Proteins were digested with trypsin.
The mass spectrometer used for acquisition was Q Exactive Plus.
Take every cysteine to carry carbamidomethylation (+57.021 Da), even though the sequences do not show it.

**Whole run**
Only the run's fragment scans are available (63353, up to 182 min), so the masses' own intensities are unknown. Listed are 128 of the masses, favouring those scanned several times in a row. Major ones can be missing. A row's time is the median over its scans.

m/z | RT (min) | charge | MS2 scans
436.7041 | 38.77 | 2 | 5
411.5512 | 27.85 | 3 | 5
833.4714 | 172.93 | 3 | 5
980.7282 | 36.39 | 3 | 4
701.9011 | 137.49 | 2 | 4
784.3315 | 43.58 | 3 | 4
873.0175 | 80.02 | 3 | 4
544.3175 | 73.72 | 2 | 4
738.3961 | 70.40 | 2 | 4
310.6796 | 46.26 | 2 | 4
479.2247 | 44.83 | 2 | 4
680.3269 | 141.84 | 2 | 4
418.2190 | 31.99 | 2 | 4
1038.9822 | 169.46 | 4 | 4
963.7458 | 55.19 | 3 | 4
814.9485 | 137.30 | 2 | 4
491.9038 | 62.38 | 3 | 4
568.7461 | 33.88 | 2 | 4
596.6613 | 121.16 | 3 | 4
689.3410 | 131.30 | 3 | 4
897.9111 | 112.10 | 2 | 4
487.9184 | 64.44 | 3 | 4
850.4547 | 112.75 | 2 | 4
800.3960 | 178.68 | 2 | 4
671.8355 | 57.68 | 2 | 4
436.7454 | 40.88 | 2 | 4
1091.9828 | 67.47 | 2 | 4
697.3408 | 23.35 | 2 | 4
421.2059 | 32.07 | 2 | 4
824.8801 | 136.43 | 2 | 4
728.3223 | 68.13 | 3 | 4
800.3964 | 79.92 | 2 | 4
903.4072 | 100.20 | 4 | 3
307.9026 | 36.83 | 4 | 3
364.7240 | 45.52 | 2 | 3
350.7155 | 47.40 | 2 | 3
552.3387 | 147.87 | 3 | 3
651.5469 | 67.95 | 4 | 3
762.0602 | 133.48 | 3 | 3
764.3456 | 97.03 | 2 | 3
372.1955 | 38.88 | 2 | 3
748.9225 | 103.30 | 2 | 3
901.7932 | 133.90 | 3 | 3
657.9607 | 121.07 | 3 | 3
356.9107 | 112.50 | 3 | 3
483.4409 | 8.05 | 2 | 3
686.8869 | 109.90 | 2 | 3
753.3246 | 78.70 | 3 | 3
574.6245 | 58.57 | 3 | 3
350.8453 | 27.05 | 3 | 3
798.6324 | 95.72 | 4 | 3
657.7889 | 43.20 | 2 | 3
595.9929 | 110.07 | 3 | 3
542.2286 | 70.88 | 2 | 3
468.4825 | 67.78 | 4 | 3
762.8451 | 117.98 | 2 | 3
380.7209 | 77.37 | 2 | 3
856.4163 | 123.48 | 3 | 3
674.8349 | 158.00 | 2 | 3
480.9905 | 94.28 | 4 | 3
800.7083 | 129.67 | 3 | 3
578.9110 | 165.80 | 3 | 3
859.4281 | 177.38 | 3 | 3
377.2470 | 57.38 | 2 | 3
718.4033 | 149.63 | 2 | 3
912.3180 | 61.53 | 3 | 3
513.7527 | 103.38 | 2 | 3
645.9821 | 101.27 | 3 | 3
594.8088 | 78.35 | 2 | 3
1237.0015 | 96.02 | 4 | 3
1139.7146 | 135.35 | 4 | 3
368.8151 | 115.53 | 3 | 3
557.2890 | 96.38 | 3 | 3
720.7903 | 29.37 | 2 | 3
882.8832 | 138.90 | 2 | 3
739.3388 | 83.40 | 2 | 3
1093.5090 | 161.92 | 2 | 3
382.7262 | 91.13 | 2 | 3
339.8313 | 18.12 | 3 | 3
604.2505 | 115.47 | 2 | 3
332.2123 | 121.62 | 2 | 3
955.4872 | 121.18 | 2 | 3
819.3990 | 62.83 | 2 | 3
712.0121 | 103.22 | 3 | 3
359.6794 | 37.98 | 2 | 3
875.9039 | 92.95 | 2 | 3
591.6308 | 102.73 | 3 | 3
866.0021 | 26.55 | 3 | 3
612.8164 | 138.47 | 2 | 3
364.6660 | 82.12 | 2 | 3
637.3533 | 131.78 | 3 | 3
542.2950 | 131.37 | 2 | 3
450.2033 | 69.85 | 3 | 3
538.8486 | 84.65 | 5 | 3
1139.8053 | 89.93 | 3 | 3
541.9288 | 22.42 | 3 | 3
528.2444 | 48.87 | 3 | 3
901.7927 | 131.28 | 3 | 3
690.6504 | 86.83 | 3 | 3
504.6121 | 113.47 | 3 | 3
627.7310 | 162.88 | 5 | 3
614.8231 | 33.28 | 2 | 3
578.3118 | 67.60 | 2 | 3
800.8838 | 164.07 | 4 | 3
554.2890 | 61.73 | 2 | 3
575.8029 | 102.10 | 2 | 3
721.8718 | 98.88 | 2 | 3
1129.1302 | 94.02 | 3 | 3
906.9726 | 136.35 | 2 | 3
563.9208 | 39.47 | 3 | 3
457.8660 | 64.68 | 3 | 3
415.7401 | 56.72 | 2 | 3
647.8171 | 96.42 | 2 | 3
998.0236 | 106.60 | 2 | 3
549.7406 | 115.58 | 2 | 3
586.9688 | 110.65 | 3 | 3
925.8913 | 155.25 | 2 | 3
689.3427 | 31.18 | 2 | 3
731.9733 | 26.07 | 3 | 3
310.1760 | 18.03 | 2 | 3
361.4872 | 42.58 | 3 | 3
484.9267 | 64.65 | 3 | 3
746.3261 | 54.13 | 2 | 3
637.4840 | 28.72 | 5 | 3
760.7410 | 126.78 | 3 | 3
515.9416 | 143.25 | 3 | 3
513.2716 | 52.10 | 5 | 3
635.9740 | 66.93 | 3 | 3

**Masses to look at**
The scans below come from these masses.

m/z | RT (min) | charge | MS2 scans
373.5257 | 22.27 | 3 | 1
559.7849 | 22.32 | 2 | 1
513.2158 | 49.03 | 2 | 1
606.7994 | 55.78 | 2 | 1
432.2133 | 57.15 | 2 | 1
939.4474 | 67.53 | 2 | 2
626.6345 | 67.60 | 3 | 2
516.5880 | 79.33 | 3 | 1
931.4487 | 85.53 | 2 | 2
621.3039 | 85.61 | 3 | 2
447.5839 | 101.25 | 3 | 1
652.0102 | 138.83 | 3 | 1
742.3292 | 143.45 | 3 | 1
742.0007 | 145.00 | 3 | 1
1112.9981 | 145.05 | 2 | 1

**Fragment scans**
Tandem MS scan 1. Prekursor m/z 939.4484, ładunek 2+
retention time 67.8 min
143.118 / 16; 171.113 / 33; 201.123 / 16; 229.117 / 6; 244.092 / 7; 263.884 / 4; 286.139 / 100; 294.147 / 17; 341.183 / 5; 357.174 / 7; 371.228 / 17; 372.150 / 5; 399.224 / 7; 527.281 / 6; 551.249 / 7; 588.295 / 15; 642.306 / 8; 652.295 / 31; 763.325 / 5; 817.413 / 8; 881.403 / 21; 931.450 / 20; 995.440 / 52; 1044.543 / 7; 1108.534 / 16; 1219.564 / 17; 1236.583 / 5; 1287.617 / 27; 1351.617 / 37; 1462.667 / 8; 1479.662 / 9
Peptide: AVDLQDQINTQTQEM[+15.9949]K, 99%
Peak assignments:
- a2+, 143.12
- b2+, 171.11
- DL-CO internal, 201.12
- DL internal, 229.12
- QD internal, 244.09
- b3+, 286.14
- y2+, 294.15
- DLQ internal, 357.17
- a4+, 371.23
- QDQ internal, 372.15
- b4+, 399.22
- b5+, 527.28
- y4+, 551.25
- y5-CH4SO+, 588.30
- b6+, 642.31
- y5+, 652.30
- y6-NH3+, 763.33
- y7+, 881.40
- y8-CH4SO+, 931.45
- y8+, 995.44
- y9+, 1108.53
- y10-NH3+, 1219.56
- y10+, 1236.58
- y11-CH4SO+, 1287.62
- y11+, 1351.62
- y12+, 1479.66

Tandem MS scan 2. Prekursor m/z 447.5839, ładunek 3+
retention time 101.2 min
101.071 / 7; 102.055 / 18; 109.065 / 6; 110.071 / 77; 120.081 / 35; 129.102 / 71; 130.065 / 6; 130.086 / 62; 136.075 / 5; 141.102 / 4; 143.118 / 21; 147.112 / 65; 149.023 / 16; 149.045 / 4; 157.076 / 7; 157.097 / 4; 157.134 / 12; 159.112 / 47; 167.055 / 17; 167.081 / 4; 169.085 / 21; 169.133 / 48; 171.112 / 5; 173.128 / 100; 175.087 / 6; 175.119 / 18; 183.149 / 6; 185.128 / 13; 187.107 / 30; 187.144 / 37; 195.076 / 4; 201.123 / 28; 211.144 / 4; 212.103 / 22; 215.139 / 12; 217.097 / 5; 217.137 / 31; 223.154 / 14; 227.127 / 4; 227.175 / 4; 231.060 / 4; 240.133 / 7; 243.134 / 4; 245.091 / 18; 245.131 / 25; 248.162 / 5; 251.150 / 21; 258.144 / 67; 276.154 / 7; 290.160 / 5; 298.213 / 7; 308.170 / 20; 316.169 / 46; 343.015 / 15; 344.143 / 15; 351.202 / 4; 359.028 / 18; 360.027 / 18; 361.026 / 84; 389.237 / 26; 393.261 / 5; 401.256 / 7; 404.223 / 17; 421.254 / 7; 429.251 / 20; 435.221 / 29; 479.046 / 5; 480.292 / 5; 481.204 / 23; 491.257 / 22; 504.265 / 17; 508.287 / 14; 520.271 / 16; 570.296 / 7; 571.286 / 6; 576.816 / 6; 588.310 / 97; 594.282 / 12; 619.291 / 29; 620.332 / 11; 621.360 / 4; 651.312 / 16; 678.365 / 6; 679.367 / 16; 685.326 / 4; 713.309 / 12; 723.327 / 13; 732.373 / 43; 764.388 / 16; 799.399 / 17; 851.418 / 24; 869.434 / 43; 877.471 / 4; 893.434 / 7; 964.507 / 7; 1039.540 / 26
Peptide: VSIGIHIDDLEK selected as M+2, 99%
Peak assignments:
- imm. E, 102.06
- imm. H, 110.07
- y1-H2O+, 129.10
- y1-NH3+, 130.09
- y1+, 147.11
- a2+, 159.11
- b2+, 187.11
- y2-H2O+, 258.14
- y2+, 276.15
- GIH internal, 308.17
- IDD internal, 344.14
- y3+, 389.24
- IGIH internal, 421.25
- y7++, 435.22
- HIDD internal, 481.20
- y4+, 504.27
- y9++, 520.27
- y10++, 576.82
- y5+, 619.29
- y11++, 620.33
- y6+, 732.37
- y7-H2O+, 851.42
- y7+, 869.43
- y8-H2O+, 964.51
- y9+, 1039.54

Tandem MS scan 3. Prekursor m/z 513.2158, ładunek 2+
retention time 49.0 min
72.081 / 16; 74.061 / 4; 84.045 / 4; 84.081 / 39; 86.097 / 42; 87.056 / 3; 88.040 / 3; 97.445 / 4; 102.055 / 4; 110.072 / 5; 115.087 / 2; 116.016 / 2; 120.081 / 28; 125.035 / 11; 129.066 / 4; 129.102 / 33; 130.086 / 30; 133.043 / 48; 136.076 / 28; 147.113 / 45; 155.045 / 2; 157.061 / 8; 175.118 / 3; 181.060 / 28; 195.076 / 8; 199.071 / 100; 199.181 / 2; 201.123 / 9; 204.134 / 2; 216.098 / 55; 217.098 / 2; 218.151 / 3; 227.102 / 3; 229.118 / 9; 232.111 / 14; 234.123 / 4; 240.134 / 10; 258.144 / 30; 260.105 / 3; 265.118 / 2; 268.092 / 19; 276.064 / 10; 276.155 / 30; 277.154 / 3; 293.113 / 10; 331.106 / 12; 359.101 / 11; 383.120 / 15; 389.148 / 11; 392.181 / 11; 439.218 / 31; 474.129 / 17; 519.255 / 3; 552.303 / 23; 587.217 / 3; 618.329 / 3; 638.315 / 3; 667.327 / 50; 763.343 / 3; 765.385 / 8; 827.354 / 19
Peptide: TN[-17.0265]CDLYEK, 75%; else other, 25%
Peak assignments:
- a1+, 74.06
- imm. E-H2O, 84.05
- imm. K-NH3, 84.08
- imm. L/I, 86.10
- imm. D, 88.04
- imm. E, 102.06
- y1-H2O+, 129.10
- y1-NH3+, 130.09
- imm. C(cam), 133.04
- imm. Y, 136.08
- y1+, 147.11
- b2-H2O+, 181.06
- b2+, 199.07
- DL-CO internal, 201.12
- DL internal, 229.12
- y2-H2O+, 258.14
- YE-CO internal, 265.12
- CD internal, 276.06
- y2+, 276.16
- LY internal, 277.15
- YE internal, 293.11
- a3+, 331.11
- b3+, 359.10
- CDL internal, 389.15
- DLY internal, 392.18
- y3+, 439.22
- b4+, 474.13
- y4+, 552.30
- b5+, 587.22
- y5+, 667.33
- y6+, 827.35

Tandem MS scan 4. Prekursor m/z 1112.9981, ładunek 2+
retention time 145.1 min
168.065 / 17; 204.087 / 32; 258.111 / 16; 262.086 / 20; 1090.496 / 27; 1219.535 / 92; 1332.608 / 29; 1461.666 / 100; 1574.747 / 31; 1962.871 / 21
Peptide: TCSVSDIEIENGFFSESFR selected as M+1, 90%
Peak assignments:
- b2+, 262.09
- y9+, 1090.50
- y10+, 1219.54
- y11+, 1332.61
- y12+, 1461.67
- y13+, 1574.75

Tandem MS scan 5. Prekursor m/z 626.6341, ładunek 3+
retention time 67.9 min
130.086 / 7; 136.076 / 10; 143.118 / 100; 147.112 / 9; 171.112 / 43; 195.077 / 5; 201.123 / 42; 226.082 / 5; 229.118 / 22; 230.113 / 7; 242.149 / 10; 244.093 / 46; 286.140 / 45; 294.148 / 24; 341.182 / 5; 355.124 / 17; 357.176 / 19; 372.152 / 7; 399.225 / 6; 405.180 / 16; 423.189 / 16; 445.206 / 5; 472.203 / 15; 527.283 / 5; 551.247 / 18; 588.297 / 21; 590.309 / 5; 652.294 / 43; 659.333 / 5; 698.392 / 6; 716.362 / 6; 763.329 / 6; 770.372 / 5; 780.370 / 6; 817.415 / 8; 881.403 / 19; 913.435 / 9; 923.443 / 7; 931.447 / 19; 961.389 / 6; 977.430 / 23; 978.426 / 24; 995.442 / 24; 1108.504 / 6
Same neutral mass as scan 1, at another charge and at about the same time. Recurring here: that scan's b3+, b4+, b5+, y2+, y4+, y5+, y7+ and y8+.
Peptide: AVDLQDQINTQTQEM[+15.9949]K, 99%
Peak assignments:
- y1-NH3+, 130.09
- a2+, 143.12
- y1+, 147.11
- b2+, 171.11
- DL-CO internal, 201.12
- DL internal, 229.12
- TQ internal, 230.11
- LQ internal, 242.15
- QD internal, 244.09
- b3+, 286.14
- y2+, 294.15
- DLQ internal, 357.18
- QDQ internal, 372.15
- b4+, 399.23
- y3-H2O+, 405.18
- y3+, 423.19
- NTQT internal, 445.21
- DLQD internal, 472.20
- b5+, 527.28
- y4+, 551.25
- y5-CH4SO+, 588.30
- y5+, 652.29
- y6-CH4SO+, 716.36
- y6-NH3+, 763.33
- b7+, 770.37
- y6+, 780.37
- y7+, 881.40
- y8-CH4SO+, 931.45
- y8-H2O+, 977.43
- y8-NH3+, 978.43
- y8+, 995.44

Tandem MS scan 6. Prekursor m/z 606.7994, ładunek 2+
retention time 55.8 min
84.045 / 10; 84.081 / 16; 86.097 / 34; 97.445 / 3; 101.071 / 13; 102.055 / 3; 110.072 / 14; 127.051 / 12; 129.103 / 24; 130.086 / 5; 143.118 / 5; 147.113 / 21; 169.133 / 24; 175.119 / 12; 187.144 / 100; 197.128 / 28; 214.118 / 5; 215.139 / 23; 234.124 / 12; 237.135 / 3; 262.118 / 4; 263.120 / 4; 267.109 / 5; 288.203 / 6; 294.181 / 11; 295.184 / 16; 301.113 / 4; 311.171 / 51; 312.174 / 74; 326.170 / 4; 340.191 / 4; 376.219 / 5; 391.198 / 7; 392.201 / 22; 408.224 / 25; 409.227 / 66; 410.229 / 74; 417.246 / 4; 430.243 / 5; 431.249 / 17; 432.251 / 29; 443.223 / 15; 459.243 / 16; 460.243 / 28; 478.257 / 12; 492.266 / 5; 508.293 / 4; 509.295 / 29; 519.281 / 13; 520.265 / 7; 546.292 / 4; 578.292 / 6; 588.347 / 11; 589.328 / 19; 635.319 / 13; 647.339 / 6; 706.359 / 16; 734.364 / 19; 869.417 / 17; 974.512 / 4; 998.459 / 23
Peptide: TLEYAMQQTK, 99%
Peak assignments:
- imm. E-H2O, 84.05
- imm. K-NH3, 84.08
- imm. L/I, 86.10
- imm. Q, 101.07
- imm. E, 102.06
- y1-H2O+, 129.10
- y1-NH3+, 130.09
- y1+, 147.11
- a2+, 187.14
- b2-H2O+, 197.13
- b2+, 215.14
- b3-H2O+, 326.17
- y3+, 376.22
- y5+, 635.32
- y6+, 706.36
- y7+, 869.42
- y8+, 998.46

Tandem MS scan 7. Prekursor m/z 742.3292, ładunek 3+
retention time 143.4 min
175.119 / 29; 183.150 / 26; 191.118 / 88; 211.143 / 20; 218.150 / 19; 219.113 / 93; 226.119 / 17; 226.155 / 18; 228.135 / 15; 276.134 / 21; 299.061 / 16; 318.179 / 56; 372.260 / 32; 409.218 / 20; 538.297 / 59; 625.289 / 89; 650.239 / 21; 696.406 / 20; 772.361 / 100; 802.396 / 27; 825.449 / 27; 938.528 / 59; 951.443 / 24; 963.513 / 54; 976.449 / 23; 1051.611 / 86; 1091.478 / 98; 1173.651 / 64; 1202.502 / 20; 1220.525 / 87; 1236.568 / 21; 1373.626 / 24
Peptide: TCSVSDIEIEN[+0.9840]GFFSESFR, 90%
Peak assignments:
- y1+, 175.12
- y3+, 409.22
- y5+, 625.29
- b6+, 650.24
- y6+, 772.36
- y8+, 976.45
- y9+, 1091.48
- y10-H2O+, 1202.50
- y10+, 1220.53

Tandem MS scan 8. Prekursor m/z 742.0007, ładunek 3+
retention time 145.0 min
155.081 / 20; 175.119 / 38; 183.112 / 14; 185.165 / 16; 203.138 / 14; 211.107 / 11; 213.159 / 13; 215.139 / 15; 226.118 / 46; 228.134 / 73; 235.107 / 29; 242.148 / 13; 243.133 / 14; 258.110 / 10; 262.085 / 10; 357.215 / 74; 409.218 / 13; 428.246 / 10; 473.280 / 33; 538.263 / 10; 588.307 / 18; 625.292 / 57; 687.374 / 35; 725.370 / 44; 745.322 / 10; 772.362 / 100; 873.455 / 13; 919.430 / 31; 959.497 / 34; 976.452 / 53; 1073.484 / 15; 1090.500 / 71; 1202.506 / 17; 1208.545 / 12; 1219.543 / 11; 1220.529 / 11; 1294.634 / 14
Against scan 7, the neutral mass is about 0.99 Da lighter. The peaks in common include that scan's y1+, y3+, y5+, y6+ and y8+. Shifted by that mass: that scan's y9+ to 1090.50, y10+ to 1219.54.
Peptide: TCSVSDIEIENGFFSESFR, 99%
Peak assignments:
- y1+, 175.12
- IE-CO internal, 215.14
- FS internal, 235.11
- IE internal, 243.13
- b2+, 262.09
- y3+, 409.22
- y4+, 538.26
- y5+, 625.29
- b7-H2O+, 745.32
- y6+, 772.36
- y7+, 919.43
- y8+, 976.45
- y9+, 1090.50
- y10-NH3+, 1202.51
- y10+, 1219.54

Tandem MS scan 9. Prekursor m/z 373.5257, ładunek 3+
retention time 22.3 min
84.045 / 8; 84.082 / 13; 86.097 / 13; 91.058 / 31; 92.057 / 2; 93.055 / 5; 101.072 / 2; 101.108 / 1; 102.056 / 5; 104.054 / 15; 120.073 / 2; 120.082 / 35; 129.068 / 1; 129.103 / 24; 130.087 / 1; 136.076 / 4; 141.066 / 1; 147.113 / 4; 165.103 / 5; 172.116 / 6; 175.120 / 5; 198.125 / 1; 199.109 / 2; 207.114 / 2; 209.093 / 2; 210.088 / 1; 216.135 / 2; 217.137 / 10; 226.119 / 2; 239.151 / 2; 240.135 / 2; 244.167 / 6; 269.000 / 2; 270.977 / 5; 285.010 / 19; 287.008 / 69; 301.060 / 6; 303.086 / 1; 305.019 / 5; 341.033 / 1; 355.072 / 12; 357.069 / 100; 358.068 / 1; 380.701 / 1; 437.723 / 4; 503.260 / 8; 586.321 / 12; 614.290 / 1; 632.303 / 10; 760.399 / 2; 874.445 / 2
Peptide: MINKEEAQR, 99%
Peak assignments:
- imm. E-H2O, 84.05
- imm. K-NH3, 84.08
- imm. L/I, 86.10
- imm. Q, 101.07
- imm. K, 101.11
- imm. E, 102.06
- imm. M, 104.05
- y1+, 175.12
- a2+, 217.14
- y6++, 380.70
- y7++, 437.72
- y4+, 503.26
- y5-H2O+, 614.29
- y5+, 632.30
- y6+, 760.40
- y7+, 874.45

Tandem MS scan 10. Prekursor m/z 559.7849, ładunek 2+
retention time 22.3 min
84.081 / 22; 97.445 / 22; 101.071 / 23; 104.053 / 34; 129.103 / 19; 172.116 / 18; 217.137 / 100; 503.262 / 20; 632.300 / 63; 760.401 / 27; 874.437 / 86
Same neutral mass as scan 9, in a different charge state and at about the same time. The peaks in common include scan 9's y4+, y5+, y6+ and y7+.
Peptide: MINKEEAQR, 99%
Peak assignments:
- imm. K-NH3, 84.08
- imm. Q, 101.07
- imm. M, 104.05
- a2+, 217.14
- y4+, 503.26
- y5+, 632.30
- y6+, 760.40
- y7+, 874.44

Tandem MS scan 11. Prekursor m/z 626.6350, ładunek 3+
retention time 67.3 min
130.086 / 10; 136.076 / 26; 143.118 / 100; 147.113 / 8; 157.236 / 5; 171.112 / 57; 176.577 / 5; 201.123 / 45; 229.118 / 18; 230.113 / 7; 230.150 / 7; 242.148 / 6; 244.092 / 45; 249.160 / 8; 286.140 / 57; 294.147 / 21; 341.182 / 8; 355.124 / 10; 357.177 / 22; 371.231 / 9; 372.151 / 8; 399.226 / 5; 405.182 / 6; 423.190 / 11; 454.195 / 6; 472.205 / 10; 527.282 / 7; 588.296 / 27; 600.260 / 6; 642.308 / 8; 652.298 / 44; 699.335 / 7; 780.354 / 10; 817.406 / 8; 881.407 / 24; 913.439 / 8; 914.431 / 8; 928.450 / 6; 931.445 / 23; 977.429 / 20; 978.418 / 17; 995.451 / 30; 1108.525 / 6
Same neutral mass as scan 1, in a different charge state and at about the same time. Shared peaks include scan 1's b4+, b5+, b6+, y2+, y5+, y7+, y8+ and y9+.
Peptide: AVDLQDQINTQTQEM[+15.9949]K, 99%
Peak assignments:
- y1-NH3+, 130.09
- a2+, 143.12
- y1+, 147.11
- b2+, 171.11
- DL-CO internal, 201.12
- DL internal, 229.12
- TQ internal, 230.11
- y2-CH4SO+, 230.15
- LQ internal, 242.15
- QD internal, 244.09
- b3+, 286.14
- y2+, 294.15
- DLQ internal, 357.18
- a4+, 371.23
- QDQ internal, 372.15
- b4+, 399.23
- y3-H2O+, 405.18
- y3+, 423.19
- DLQD internal, 472.21
- b5+, 527.28
- y5-CH4SO+, 588.30
- b6+, 642.31
- y5+, 652.30
- y6+, 780.35
- y7-CH4SO+, 817.41
- y7+, 881.41
- y8-CH4SO+, 931.45
- y8-H2O+, 977.43
- y8-NH3+, 978.42
- y8+, 995.45
- y9+, 1108.53

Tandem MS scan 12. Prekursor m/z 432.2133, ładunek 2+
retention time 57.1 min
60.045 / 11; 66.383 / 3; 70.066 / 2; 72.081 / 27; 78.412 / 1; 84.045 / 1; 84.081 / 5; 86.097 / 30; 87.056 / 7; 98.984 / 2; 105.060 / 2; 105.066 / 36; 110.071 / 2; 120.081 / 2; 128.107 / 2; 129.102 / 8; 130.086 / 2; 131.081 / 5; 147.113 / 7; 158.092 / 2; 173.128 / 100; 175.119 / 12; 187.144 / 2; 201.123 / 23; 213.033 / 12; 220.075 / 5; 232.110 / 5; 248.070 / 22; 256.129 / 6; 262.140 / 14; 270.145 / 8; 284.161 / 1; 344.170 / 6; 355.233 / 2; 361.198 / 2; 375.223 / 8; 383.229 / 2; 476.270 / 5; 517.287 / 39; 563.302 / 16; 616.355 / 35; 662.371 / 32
Peptide: SCVGVWR, 95%
Peak assignments:
- a1+, 60.05
- imm. V, 72.08
- y1-NH3+, 158.09
- y1+, 175.12
- a2+, 220.08
- b2+, 248.07
- y2-NH3+, 344.17
- y2+, 361.20
- y4+, 517.29
- y5+, 616.36

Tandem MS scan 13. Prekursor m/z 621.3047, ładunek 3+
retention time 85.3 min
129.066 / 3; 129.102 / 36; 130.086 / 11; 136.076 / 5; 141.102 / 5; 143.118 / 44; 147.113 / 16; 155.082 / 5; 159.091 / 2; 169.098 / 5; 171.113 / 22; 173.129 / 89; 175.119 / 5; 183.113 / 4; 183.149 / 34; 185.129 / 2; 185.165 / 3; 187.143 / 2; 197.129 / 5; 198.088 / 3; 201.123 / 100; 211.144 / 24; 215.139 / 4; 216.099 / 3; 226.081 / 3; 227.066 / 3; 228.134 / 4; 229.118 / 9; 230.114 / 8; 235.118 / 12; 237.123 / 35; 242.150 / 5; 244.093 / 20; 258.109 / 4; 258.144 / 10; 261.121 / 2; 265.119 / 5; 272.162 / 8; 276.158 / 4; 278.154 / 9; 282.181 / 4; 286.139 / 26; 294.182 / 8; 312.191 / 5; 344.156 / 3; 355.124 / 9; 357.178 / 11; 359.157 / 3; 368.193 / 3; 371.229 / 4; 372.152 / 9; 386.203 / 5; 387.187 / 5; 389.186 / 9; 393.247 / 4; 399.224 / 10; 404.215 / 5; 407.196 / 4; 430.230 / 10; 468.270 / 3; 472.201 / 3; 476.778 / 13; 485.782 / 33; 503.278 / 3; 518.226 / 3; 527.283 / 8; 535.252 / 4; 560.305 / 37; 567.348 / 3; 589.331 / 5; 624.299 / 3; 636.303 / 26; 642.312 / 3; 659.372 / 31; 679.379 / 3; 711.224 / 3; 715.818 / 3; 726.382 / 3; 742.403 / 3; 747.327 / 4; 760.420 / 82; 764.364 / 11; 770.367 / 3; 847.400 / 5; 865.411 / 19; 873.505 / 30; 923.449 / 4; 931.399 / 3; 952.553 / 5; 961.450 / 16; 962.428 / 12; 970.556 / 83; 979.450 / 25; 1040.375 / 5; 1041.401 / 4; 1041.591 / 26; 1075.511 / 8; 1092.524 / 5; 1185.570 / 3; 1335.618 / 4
Relative to scan 5, this peptide measures about 15.99 Da lighter. The peaks in common include that scan's b2+, b3+, b4+, b5+, b7+ and y1+. Shifted by that mass: scan 5's y2+ to 278.15, y3+ to 407.20, y4+ to 535.25, y5+ to 636.30, y7+ to 865.41.
Peptide: AVDLQDQINTQTQEMK, 99%
Peak assignments:
- y1-H2O+, 129.10
- y1-NH3+, 130.09
- a2+, 143.12
- y1+, 147.11
- b2+, 171.11
- a3+, 258.14
- y2+, 278.15
- b3+, 286.14
- NTQ internal, 344.16
- DLQ internal, 357.18
- TQE internal, 359.16
- a4+, 371.23
- QDQ internal, 372.15
- y3-H2O+, 389.19
- b4+, 399.22
- y3+, 407.20
- DLQD internal, 472.20
- y4-NH3+, 518.23
- b5+, 527.28
- y4+, 535.25
- b6-H2O+, 624.30
- y5+, 636.30
- b6+, 642.31
- y6-NH3+, 747.33
- y6+, 764.36
- b7+, 770.37
- y7-H2O+, 847.40
- y7+, 865.41
- y8-H2O+, 961.45
- y8-NH3+, 962.43
- y8+, 979.45
- y9-NH3+, 1075.51
- y9+, 1092.52
- y11+, 1335.62

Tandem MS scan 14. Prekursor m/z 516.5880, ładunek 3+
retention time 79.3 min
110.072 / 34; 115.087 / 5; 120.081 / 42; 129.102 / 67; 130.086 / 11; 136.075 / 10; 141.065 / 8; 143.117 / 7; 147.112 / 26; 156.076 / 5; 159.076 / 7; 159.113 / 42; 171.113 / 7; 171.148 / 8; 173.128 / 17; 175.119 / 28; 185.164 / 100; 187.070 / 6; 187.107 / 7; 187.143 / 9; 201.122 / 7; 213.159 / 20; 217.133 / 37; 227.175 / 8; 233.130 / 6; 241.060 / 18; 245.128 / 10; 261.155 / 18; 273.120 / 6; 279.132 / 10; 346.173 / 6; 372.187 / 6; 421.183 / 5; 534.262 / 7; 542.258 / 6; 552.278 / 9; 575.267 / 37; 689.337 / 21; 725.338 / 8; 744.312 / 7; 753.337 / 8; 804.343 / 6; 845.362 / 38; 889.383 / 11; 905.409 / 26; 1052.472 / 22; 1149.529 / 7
Peptide: LVADPFTDHYQNK, 99%
Peak assignments:
- imm. H, 110.07
- imm. F, 120.08
- y1-H2O+, 129.10
- y1-NH3+, 130.09
- imm. Y, 136.08
- VA-CO internal, 143.12
- y1+, 147.11
- AD-CO internal, 159.08
- VA internal, 171.11
- a2+, 185.16
- AD internal, 187.07
- b2+, 213.16
- PF-CO internal, 217.13
- PF internal, 245.13
- y2+, 261.16
- PFT internal, 346.17
- y3-NH3+, 372.19
- y4-H2O+, 534.26
- y4+, 552.28
- y9++, 575.27
- y5+, 689.34
- y7+, 905.41
- y8+, 1052.47
- y9+, 1149.53

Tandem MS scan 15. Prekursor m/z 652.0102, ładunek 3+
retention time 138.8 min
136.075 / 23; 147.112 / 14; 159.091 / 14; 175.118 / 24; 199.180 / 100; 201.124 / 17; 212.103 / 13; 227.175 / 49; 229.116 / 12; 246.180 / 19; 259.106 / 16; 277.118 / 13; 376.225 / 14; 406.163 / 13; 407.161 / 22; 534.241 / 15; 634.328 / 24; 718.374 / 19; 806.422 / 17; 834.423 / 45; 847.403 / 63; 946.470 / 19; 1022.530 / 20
Peptide: LLLFDYDKVELANMNR, 90%
Peak assignments:
- imm. Y, 136.08
- y1+, 175.12
- a2+, 199.18
- VE-CO internal, 201.12
- b2+, 227.18
- VE internal, 229.12
- y4+, 534.24
- y7+, 847.40
- y8+, 946.47

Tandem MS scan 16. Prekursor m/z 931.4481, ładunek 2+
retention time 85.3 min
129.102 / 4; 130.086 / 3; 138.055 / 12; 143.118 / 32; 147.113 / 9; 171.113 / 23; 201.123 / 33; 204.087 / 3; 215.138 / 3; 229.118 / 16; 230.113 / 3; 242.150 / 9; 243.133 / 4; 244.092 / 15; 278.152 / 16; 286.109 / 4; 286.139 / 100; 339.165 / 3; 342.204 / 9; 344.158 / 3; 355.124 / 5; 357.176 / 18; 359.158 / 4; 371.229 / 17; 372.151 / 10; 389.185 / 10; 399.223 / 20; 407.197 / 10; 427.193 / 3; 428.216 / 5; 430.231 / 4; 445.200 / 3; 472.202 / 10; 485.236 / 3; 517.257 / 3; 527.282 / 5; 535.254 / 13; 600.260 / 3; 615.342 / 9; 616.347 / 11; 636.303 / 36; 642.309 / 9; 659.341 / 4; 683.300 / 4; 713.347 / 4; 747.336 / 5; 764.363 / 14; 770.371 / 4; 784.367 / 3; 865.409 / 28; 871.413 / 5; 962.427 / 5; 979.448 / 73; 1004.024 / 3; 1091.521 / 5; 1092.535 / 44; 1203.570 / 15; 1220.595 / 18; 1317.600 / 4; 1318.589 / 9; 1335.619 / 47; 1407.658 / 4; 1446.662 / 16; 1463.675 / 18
The same neutral mass as scan 13, in a different charge state and at about the same time. The peaks in common include that scan's y3+, y4+, y5+, y6+, y7+, y8+, y9+ and y11+.
Peptide: AVDLQDQINTQTQEMK, 99%
Peak assignments:
- y1-H2O+, 129.10
- y1-NH3+, 130.09
- a2+, 143.12
- y1+, 147.11
- b2+, 171.11
- DL-CO internal, 201.12
- DL internal, 229.12
- TQ internal, 230.11
- LQ internal, 242.15
- QD internal, 244.09
- y2+, 278.15
- b3+, 286.14
- NTQ internal, 344.16
- DLQ internal, 357.18
- TQE internal, 359.16
- a4+, 371.23
- QDQ internal, 372.15
- y3-H2O+, 389.19
- b4+, 399.22
- y3+, 407.20
- NTQT internal, 445.20
- DLQD internal, 472.20
- LQDQ internal, 485.24
- b5+, 527.28
- y4+, 535.25
- y5+, 636.30
- b6+, 642.31
- y6-NH3+, 747.34
- y6+, 764.36
- b7+, 770.37
- y7+, 865.41
- y8-NH3+, 962.43
- y8+, 979.45
- y9+, 1092.54
- y10-NH3+, 1203.57
- y10+, 1220.60
- y11-H2O+, 1317.60
- y11-NH3+, 1318.59
- y11+, 1335.62
- y12-NH3+, 1446.66
- y12+, 1463.68

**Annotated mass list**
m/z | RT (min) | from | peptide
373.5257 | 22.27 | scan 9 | MINKEEAQR
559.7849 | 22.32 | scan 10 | MINKEEAQR
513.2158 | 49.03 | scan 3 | TN[-17.0265]CDLYEK (uncertain)
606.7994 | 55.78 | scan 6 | TLEYAMQQTK
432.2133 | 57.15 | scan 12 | SCVGVWR
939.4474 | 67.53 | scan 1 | AVDLQDQINTQTQEM[+15.9949]K
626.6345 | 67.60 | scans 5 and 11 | AVDLQDQINTQTQEM[+15.9949]K
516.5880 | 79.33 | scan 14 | LVADPFTDHYQNK
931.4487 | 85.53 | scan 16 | AVDLQDQINTQTQEMK
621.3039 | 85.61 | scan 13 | AVDLQDQINTQTQEMK
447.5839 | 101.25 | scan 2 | VSIGIHIDDLEK selected as M+2
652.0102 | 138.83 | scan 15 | LLLFDYDKVELANMNR
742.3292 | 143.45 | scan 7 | TCSVSDIEIEN[+0.9840]GFFSESFR
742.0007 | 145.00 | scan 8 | TCSVSDIEIENGFFSESFR
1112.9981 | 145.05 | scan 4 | TCSVSDIEIENGFFSESFR selected as M+1